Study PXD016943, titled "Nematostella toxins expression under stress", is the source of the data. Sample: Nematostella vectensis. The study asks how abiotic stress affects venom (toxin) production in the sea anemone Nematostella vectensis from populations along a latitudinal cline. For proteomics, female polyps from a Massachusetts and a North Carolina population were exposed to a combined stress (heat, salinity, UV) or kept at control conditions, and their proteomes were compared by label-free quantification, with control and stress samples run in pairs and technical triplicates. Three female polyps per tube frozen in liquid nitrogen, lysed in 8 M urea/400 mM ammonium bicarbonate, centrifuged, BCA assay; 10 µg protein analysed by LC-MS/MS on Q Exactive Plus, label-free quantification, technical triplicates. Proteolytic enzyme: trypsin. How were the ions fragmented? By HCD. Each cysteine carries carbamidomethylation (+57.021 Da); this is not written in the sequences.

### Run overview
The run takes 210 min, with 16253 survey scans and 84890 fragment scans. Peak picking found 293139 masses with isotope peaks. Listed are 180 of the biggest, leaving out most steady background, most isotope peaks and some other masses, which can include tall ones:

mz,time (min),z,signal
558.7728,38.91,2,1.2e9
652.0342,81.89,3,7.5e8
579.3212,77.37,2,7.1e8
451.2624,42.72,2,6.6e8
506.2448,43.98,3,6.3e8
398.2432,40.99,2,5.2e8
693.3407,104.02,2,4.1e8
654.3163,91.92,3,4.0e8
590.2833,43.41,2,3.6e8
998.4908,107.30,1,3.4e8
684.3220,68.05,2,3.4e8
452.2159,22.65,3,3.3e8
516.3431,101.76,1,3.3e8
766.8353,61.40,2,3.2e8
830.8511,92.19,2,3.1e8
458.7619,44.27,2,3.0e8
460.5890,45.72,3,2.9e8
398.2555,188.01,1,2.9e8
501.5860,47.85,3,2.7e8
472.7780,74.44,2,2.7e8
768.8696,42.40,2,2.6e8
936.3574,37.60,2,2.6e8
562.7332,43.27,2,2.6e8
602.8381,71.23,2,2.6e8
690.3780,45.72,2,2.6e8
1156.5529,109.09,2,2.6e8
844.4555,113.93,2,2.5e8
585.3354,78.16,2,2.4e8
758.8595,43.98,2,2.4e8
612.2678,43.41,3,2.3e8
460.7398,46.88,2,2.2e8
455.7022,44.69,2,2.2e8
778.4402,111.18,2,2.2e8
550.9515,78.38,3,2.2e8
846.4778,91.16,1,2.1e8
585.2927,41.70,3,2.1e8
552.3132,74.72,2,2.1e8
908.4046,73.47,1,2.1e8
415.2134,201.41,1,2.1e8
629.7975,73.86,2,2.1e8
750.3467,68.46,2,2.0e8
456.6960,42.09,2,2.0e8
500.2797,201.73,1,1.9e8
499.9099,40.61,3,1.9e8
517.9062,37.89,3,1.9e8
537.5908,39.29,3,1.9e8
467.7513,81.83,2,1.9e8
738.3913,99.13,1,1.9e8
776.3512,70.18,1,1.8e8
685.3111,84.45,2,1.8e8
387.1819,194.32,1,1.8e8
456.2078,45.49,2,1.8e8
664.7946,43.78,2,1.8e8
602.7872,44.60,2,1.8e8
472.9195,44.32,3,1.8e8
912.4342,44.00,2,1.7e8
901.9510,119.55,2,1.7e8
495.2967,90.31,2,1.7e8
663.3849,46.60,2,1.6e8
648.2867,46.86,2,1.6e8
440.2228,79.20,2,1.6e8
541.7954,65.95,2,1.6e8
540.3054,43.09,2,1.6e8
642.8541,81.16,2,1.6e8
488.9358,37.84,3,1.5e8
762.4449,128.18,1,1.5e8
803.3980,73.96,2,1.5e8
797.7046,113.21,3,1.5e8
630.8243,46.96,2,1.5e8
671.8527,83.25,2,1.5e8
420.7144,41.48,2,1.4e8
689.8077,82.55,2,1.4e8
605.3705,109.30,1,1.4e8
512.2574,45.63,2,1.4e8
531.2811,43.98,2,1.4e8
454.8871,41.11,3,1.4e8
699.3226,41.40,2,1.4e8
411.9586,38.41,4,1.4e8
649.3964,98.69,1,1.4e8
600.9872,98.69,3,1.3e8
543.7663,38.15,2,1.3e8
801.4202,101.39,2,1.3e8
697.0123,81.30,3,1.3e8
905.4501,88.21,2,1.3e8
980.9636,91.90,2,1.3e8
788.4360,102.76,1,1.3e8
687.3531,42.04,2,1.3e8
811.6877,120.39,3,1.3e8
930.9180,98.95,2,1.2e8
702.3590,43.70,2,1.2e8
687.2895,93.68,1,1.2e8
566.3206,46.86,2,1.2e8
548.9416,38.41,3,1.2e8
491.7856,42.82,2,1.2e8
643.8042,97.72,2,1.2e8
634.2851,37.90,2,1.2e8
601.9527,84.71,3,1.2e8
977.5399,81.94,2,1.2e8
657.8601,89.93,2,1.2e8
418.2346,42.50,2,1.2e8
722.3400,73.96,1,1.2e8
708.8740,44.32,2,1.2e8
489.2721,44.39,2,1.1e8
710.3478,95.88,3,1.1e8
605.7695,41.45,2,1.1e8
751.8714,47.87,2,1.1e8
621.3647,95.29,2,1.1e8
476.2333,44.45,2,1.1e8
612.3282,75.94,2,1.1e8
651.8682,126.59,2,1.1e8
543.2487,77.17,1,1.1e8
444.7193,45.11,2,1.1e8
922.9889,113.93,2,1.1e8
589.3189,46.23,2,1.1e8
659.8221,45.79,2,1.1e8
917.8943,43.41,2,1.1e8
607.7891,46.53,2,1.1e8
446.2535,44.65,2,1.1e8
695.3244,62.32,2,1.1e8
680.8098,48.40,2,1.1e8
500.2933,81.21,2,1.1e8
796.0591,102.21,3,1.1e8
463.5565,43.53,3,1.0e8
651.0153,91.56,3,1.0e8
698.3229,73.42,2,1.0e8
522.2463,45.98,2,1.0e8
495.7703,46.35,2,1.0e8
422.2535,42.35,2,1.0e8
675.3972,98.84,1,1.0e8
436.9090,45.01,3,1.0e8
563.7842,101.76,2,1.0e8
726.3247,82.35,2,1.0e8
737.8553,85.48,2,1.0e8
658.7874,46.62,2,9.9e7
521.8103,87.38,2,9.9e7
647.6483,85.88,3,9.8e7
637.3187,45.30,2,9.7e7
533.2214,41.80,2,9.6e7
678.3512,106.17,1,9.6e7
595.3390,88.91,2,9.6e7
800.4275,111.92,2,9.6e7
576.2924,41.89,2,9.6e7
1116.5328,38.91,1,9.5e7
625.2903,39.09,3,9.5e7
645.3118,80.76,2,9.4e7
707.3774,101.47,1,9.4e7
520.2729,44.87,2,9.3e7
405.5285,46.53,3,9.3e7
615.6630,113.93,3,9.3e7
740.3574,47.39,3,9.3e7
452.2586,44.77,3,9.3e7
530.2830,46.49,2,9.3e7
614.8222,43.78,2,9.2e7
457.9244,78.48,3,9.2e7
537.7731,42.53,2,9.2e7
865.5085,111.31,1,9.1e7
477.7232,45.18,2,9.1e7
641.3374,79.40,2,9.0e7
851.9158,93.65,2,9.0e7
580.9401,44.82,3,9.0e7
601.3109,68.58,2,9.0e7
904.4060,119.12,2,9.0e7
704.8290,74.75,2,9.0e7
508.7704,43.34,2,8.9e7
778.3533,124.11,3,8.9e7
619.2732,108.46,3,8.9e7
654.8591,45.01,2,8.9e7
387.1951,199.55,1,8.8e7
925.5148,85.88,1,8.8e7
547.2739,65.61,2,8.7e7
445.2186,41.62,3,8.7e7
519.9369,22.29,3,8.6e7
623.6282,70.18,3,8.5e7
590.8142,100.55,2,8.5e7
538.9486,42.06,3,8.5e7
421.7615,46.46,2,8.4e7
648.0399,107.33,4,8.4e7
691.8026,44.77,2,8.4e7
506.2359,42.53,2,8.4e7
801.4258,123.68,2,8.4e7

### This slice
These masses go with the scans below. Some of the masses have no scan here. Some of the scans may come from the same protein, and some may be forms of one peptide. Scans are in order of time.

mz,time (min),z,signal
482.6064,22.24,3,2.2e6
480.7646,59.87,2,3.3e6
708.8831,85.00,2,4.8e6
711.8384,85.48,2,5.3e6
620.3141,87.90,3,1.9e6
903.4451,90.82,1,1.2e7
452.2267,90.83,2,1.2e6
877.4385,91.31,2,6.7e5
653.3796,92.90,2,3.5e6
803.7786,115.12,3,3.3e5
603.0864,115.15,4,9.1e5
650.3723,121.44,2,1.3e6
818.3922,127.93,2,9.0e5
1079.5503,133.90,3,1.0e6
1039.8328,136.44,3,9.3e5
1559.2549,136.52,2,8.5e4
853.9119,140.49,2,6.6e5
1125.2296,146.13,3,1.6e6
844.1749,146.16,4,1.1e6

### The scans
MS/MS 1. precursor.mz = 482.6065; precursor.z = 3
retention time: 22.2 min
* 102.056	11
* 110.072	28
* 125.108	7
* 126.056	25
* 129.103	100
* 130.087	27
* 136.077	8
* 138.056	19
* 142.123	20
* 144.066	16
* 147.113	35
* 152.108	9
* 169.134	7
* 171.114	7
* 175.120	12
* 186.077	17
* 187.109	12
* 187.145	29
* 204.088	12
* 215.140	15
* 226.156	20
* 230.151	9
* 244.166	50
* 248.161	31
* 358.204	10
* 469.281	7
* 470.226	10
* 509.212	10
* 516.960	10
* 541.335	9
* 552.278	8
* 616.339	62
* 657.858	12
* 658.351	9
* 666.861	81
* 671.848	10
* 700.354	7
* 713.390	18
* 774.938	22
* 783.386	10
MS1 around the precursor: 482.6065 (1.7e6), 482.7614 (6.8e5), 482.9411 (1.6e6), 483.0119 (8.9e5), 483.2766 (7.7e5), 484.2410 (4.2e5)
Assignment: LTNIRDEKEVTK, 0.90
Matched peaks: 102.056 Imm-E, 129.103 y1-H2O, 130.087 y1-NH3, 147.113 y1, 187.145 a2, 215.140 b2, 230.151 y2-H2O, 248.161 y2, 358.204 y6-H2O++, 616.339 y10++, 657.858 y11-H2O++, 658.351 y11-NH3++, 666.861 y11++, 713.390 b6

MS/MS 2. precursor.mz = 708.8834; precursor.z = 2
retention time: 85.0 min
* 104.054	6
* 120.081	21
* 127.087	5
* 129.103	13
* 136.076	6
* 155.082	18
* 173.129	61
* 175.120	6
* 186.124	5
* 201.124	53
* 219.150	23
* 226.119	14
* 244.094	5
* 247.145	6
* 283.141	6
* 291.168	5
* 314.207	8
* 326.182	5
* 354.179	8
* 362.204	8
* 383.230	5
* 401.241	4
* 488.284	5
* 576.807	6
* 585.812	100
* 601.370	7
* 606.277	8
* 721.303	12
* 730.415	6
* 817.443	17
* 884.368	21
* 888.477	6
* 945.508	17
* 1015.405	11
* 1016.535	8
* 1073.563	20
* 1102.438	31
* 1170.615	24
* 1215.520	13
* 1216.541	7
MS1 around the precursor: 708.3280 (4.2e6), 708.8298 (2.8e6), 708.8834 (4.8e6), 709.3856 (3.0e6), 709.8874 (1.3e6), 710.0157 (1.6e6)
Assignment: FVPGAGASEIELAR, 0.99
Matched peaks: 120.081 Imm-F, 127.087 internal PG-CO, 155.082 internal PG, 175.120 y1, 219.150 a2, 226.119 internal PGA, 247.145 b2, 283.141 internal PGAG, 354.179 internal PGAGA, 488.284 y4, 576.807 y12-H2O++, 585.812 y12++, 601.370 y5, 730.415 y6, 817.443 y7, 888.477 y8, 945.508 y9, 1016.535 y10, 1073.563 y11, 1170.615 y12
Likely interfering peptide: SIISMYDEDASGK [z=2] - 201.124 b2, 291.168 y3, 314.207 b3, 362.204 y4, 401.241 b4, 606.277 y6, 721.303 y7, 884.368 y8, 1015.405 y9, 1102.438 y10, 1215.520 y11

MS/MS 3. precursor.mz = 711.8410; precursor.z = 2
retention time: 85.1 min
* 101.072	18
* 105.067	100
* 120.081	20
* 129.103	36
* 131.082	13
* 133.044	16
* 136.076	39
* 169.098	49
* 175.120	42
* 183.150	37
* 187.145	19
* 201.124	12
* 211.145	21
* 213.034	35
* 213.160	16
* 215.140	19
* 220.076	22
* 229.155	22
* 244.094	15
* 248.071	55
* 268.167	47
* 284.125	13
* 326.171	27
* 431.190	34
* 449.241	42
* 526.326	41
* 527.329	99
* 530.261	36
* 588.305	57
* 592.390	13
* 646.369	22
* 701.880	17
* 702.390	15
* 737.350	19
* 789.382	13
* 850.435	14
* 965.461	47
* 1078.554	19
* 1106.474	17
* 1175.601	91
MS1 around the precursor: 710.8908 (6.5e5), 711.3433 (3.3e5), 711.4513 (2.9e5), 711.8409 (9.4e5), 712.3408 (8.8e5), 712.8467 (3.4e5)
Assignment: SCPLDLMQTETK, 0.90
Matched peaks: 101.072 Imm-Q, 129.103 y1-H2O, 133.044 Imm-C(cam), 220.076 a2, 248.071 b2, 326.171 internal PLD, 588.305 y10++, 737.350 y6, 850.435 y7, 965.461 y8, 1078.554 y9, 1175.601 y10

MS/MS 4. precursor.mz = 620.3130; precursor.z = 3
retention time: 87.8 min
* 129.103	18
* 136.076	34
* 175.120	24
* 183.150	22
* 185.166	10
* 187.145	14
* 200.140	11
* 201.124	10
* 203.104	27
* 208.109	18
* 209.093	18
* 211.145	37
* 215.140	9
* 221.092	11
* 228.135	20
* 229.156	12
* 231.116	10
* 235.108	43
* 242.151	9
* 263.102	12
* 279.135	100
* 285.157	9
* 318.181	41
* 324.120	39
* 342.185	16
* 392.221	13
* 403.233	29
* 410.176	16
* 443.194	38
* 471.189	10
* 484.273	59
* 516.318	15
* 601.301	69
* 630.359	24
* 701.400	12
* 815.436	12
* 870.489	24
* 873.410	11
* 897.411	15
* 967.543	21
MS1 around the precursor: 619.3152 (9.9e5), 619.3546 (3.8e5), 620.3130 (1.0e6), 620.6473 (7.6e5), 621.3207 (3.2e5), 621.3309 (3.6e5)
Assignment: LQEHPEYFNANILDR, 0.99
Matched peaks: 136.076 Imm-Y, 175.120 y1, 242.151 b2, 403.233 y3, 516.318 y4, 630.359 y5, 701.400 y6, 815.436 y7, 873.410 y14++, 897.411 b7

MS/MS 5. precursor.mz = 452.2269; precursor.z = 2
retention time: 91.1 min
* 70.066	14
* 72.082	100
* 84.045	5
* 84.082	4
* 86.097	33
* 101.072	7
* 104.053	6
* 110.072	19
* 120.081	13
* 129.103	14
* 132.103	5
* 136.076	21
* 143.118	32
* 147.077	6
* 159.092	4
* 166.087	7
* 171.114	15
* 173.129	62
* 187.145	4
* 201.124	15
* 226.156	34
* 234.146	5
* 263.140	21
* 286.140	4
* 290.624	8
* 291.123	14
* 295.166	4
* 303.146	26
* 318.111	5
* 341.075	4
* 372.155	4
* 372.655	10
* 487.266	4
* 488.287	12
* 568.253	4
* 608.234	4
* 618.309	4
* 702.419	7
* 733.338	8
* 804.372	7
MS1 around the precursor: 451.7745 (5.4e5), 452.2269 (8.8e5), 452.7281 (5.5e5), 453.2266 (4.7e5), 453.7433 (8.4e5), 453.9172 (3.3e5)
Assignment: VADMALHF, 0.99
Matched peaks: 72.082 Imm-V, 86.097 Imm-L/I, 104.053 Imm-M, 110.072 Imm-H, 120.081 Imm-F, 143.118 a2, 166.087 y1, 171.114 b2, 286.140 b3, 303.146 y2, 318.111 internal ADM, 487.266 y4, 618.309 y5, 733.338 y6, 804.372 y7

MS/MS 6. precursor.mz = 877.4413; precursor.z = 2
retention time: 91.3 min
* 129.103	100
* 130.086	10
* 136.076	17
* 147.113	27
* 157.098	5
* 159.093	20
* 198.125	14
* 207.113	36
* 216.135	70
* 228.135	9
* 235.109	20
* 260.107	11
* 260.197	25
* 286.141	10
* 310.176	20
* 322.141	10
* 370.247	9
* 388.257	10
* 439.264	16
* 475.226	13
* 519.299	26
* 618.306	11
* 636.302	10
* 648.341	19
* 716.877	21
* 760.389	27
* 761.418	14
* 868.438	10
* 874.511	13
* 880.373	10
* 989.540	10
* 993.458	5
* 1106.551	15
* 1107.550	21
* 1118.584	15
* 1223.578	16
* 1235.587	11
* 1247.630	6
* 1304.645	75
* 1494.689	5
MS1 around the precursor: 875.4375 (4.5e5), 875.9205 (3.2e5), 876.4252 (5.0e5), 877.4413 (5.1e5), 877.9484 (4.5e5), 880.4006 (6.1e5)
Assignment: SFSKGEEDLLEMQIK, 0.99
Matched peaks: 129.103 y1-H2O, 130.086 y1-NH3, 147.113 y1, 198.125 internal SK-H2O, 207.113 a2, 216.135 internal SK, 235.109 b2, 260.107 internal MQ, 260.197 y2, 322.141 b3, 370.247 y3-H2O, 388.257 y3, 519.299 y4, 636.302 b6, 648.341 y5, 716.877 y12++, 760.389 y13++, 761.418 y6, 868.438 p-H2O++, 874.511 y7, 880.373 b8, 989.540 y8, 993.458 b9, 1106.551 b10, 1118.584 y9, 1235.587 b11, 1247.630 y10, 1304.645 y11, 1494.689 b13

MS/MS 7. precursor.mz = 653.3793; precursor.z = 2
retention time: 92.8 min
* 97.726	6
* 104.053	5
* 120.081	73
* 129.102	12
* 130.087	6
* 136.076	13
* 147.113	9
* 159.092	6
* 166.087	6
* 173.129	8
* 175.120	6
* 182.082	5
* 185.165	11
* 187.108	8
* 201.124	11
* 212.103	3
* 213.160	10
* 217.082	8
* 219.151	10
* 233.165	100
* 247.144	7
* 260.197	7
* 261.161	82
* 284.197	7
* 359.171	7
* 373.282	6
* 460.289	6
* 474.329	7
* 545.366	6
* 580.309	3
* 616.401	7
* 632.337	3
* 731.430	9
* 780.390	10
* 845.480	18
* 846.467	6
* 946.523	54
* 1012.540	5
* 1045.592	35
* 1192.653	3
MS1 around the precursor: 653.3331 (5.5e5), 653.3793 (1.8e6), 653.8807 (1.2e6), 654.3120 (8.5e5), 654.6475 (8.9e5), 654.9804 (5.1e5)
Assignment: LFVTNDAATIIK, 0.99
Matched peaks: 120.081 Imm-F, 129.102 y1-H2O, 130.087 y1-NH3, 147.113 y1, 173.129 internal VT-CO, 201.124 internal VT, 219.151 internal FV-CO, 233.165 a2, 247.144 internal FV, 260.197 y2, 261.161 b2, 373.282 y3, 474.329 y4, 545.366 y5, 616.401 y6, 731.430 y7, 845.480 y8, 946.523 y9, 1045.592 y10, 1192.653 y11

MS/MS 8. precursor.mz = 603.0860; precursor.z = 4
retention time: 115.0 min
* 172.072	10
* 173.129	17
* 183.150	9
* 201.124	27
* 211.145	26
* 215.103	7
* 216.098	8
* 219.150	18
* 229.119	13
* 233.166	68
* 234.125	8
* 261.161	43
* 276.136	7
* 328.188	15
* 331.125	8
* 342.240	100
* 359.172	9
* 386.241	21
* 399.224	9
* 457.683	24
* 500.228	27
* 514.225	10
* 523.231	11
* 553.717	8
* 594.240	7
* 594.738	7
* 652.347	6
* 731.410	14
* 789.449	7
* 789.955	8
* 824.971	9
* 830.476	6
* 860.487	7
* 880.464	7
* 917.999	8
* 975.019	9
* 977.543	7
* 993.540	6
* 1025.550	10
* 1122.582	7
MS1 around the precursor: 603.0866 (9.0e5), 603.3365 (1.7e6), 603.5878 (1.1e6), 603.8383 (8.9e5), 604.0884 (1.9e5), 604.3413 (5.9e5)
Assignment: LFVTNDAATIIKELEVEHPAAK, 0.99
Matched peaks: 201.124 y2-NH3, 233.166 a2, 261.161 b2, 331.125 internal TND, 386.241 y4, 652.347 y6, 789.449 y14++, 789.955 y14++ isotope, 824.971 y15++, 860.487 y16++, 880.464 y8, 917.999 y17++, 975.019 y18++, 993.540 y9, 1025.550 y19++, 1122.582 y10

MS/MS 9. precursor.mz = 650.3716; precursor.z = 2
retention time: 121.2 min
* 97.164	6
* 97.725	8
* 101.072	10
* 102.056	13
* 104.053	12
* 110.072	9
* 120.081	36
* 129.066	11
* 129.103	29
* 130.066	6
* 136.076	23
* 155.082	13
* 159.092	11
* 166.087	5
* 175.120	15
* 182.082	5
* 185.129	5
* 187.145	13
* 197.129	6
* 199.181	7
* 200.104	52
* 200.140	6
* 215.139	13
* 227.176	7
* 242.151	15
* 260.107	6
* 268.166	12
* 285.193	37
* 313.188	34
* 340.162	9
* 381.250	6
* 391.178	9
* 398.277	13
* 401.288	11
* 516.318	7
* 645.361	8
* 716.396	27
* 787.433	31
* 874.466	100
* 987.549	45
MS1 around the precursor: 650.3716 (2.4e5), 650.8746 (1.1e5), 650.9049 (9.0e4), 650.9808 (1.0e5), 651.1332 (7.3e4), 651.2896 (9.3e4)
Assignment: AGALLSAAEDLLR, 0.99
Matched peaks: 101.072 a2, 102.056 Imm-E, 129.066 b2, 175.120 y1, 185.129 internal AL, 199.181 internal LL-CO, 200.104 b3, 227.176 internal LL, 242.151 internal GAL, 285.193 a4, 313.188 b4, 401.288 y3, 516.318 y4, 645.361 y5, 716.396 y6, 787.433 y7, 874.466 y8, 987.549 y9

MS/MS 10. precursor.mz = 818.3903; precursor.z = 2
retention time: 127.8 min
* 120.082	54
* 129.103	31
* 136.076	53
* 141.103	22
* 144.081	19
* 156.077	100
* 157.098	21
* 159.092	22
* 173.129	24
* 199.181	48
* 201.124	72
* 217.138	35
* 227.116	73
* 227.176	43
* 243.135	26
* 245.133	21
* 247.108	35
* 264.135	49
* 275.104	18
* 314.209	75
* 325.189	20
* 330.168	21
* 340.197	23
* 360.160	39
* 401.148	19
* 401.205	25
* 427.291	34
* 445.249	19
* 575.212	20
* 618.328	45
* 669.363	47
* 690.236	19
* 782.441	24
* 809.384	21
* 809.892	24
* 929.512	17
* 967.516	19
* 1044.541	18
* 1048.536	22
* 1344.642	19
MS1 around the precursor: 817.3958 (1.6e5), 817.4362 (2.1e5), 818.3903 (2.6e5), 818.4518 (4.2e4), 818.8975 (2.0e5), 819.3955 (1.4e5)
Assignment: QYGNEDFLSELIAH, 0.99
Matched peaks: 120.082 Imm-F, 136.076 Imm-Y, 156.077 y1, 173.129 internal LS-CO, 199.181 internal LI-CO, 201.124 internal LS, 227.116 y2, 227.176 internal LI, 243.135 internal EL, 264.135 a2, 275.104 b2-NH3, 330.168 internal LSE, 340.197 y3, 575.212 b5-NH3, 669.363 y6, 690.236 b6-NH3, 782.441 y7, 809.384 p-H2O++, 809.892 p-H2O++ isotope, 929.512 y8, 1044.541 y9, 1344.642 y12

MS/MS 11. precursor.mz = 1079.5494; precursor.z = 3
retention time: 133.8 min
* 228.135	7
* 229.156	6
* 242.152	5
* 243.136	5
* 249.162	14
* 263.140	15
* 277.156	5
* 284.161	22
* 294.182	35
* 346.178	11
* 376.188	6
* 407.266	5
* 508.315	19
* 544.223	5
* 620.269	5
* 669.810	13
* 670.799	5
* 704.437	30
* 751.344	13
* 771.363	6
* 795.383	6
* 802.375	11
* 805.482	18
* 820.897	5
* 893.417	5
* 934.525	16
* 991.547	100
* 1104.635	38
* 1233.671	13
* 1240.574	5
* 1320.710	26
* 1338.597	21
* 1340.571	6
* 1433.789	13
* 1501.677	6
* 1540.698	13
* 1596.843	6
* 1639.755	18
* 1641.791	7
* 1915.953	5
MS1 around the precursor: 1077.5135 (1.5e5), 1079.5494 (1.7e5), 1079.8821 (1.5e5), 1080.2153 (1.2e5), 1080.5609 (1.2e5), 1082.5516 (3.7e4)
Assignment: VTTPTTEDLGHCDLVYLSEIGETPVTIFK selected as M+1, 0.90
Matched peaks: 243.136 internal EI, 263.140 internal VY, 277.156 y2-NH3, 284.161 b3-H2O, 294.182 y2, 407.266 y3, 508.315 y4, 544.223 internal PTTED, 704.437 y6, 805.482 y7, 934.525 y8, 991.547 y9, 1104.635 y10, 1233.671 y11, 1320.710 y12, 1433.789 y13, 1540.698 b14, 1596.843 y14, 1639.755 b15

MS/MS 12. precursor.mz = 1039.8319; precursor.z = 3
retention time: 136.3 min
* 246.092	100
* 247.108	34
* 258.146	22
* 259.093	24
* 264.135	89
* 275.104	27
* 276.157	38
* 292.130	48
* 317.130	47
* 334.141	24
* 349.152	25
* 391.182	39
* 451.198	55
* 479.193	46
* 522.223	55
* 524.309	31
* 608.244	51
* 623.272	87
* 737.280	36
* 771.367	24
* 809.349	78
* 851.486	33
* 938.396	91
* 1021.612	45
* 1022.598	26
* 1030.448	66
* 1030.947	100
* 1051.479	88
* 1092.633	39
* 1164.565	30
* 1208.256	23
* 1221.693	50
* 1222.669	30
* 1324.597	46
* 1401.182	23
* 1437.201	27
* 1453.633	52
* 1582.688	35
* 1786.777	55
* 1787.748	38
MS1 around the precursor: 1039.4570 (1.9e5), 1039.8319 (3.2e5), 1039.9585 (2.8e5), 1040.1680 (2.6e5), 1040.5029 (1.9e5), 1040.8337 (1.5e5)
Assignment: MNAGFDNECGSADIKDAVEAGILDVYLTK selected as M+1, 0.85 or MNAGFDN[+0.9840]ECGSADIKDAVEAGILDVYLTK, 0.05
Matched peaks (top candidate): 246.092 b2, 317.130 b3, 524.309 y4, 851.486 y7, 1021.612 y9, 1092.633 y10, 1221.693 y11

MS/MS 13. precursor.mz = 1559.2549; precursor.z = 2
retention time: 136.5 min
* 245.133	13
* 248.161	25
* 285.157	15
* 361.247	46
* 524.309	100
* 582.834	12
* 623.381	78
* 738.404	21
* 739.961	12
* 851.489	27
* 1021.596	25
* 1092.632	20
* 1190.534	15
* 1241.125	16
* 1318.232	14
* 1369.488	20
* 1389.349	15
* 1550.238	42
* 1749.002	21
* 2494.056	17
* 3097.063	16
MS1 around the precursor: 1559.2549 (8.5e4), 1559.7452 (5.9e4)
Assignment: MNAGFDNECGSADIKDAVEAGILDVYLTK selected as M+1, 0.90
Matched peaks: 248.161 y2, 361.247 y3, 524.309 y4, 623.381 y5, 738.404 y6, 851.489 y7, 1021.596 y9, 1092.632 y10, 1241.125 y23++, 1369.488 b13

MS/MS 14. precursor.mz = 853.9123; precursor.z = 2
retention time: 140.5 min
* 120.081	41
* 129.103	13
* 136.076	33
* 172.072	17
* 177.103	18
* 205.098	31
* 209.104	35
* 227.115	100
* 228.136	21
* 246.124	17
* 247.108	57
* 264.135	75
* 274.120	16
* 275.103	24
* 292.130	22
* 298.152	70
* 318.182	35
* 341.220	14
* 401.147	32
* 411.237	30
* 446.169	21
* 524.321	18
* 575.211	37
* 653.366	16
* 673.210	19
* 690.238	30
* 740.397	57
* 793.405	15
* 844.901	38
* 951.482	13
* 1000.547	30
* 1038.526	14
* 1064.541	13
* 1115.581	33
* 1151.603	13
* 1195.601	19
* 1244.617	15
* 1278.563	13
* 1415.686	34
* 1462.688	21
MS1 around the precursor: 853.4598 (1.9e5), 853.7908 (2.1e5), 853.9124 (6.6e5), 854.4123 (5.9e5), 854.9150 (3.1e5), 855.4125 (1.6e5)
Relative to scan 10, the neutral mass is about 71.04 Da heavier. Shifted by that mass: scan 10's y1 to 227.115 (y2 here), y2 to 298.152 (y3 here), y3 to 411.237 (y4 here), y6 to 740.397 (y7 here), y8 to 1000.547 (y9 here).
Assignment: QYGNEDFLSELIAHA, 0.99
Matched peaks: 120.081 Imm-F, 136.076 Imm-Y, 172.072 internal GN, 209.104 y2-H2O, 227.115 y2, 264.135 a2, 274.120 b2-H2O, 275.103 b2-NH3, 292.130 b2, 298.152 y3, 411.237 y4, 446.169 b4-NH3, 524.321 y5, 575.211 b5-NH3, 653.366 y6, 690.238 b6-NH3, 740.397 y7, 844.901 p-H2O++, 1000.547 y9, 1115.581 y10, 1244.617 y11, 1278.563 b11-H2O, 1415.686 y13, 1462.688 b13-H2O

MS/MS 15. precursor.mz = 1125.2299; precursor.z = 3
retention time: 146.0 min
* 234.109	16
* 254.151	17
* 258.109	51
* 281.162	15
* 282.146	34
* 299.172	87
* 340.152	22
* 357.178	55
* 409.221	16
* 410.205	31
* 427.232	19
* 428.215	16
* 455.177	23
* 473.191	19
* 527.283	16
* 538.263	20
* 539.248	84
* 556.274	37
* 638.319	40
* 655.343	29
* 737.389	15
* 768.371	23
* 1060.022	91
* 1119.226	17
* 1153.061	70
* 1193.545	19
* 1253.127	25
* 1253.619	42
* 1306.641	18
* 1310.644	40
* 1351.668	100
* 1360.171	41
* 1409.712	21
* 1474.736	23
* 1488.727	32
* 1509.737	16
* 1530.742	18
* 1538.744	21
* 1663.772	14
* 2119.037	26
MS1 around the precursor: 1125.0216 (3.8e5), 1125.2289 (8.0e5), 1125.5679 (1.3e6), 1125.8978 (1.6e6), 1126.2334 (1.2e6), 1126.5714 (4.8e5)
Assignment: QAVQEVVDSIWPYLQEHPEYFNANILDR, 0.90
Matched peaks: 258.109 internal QE, 281.162 b3-H2O, 282.146 b3-NH3, 299.172 b3, 357.178 internal VQE, 409.221 b4-H2O, 410.205 b4-NH3, 427.232 b4, 428.215 internal AVQE, 538.263 b5-H2O, 539.248 b5-NH3, 556.274 b5, 638.319 b6-NH3, 655.343 b6, 737.389 b7-NH3, 768.371 internal PYLQEH, 1060.022 y17++, 1119.226 p-H2O+++, 1153.061 y18++, 1253.127 y20++, 1253.619 y20++ isotope, 1310.644 y21++, 1351.668 y11, 1360.171 y22++, 1409.712 y23++, 1488.727 y12, 2119.037 y17

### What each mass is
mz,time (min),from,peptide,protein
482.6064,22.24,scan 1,LTNIRDEKEVTK,T-complex protein 1 subunit theta (A7SBU6)
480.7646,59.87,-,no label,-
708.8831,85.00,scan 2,FVPGAGASEIELAR,T-complex protein 1 subunit theta (A7SBU6)
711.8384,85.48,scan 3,SCPLDLMQTETK,T-complex protein 1 subunit theta (A7SBU6)
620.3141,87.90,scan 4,LQEHPEYFNANILDR,Glutamate dehydrogenase (A7RFX2)
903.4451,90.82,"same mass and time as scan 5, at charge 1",VADMALHF,T-complex protein 1 subunit theta (A7SBU6)
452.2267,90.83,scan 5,VADMALHF,T-complex protein 1 subunit theta (A7SBU6)
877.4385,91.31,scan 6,SFSKGEEDLLEMQIK,T-complex protein 1 subunit theta (A7SBU6)
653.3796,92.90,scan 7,LFVTNDAATIIK,T-complex protein 1 subunit theta (A7SBU6)
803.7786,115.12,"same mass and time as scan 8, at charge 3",LFVTNDAATIIKELEVEHPAAK,T-complex protein 1 subunit theta (A7SBU6)
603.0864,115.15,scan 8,LFVTNDAATIIKELEVEHPAAK,T-complex protein 1 subunit theta (A7SBU6)
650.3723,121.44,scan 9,AGALLSAAEDLLR,T-complex protein 1 subunit theta (A7SBU6)
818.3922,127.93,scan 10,QYGNEDFLSELIAH,T-complex protein 1 subunit theta (A7SBU6)
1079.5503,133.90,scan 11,VTTPTTEDLGHCDLVYLSEIGETPVTIFK selected as M+1,T-complex protein 1 subunit theta (A7SBU6)
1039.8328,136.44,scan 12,MNAGFDNECGSADIKDAVEAGILDVYLTK selected as M+1,T-complex protein 1 subunit theta (A7SBU6)
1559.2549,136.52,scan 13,MNAGFDNECGSADIKDAVEAGILDVYLTK selected as M+1,T-complex protein 1 subunit theta (A7SBU6)
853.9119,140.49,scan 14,QYGNEDFLSELIAHA,T-complex protein 1 subunit theta (A7SBU6)
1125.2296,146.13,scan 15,QAVQEVVDSIWPYLQEHPEYFNANILDR,Glutamate dehydrogenase (A7RFX2)
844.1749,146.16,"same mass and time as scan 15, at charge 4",QAVQEVVDSIWPYLQEHPEYFNANILDR,Glutamate dehydrogenase (A7RFX2)

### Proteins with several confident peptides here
- Scans 1, 2, 3, 5, 6, 7, 8, 9, 10, 11, 12, 13 and 14: 12 peptides of T-complex protein 1 subunit theta (NEMVEDRAFT_v1g244189, A7SBU6). These scans cover residues 62-83, 107-119, 150-161, 171-185, 242-253, 266-280, 296-303, 335-363, 407-420 and 475-503 of its 543 residues.
- Scans 4 and 15: 2 peptides of Glutamate dehydrogenase (NEMVEDRAFT_v1g227888, A7RFX2). These scans cover residues 32-59 of its 455 residues.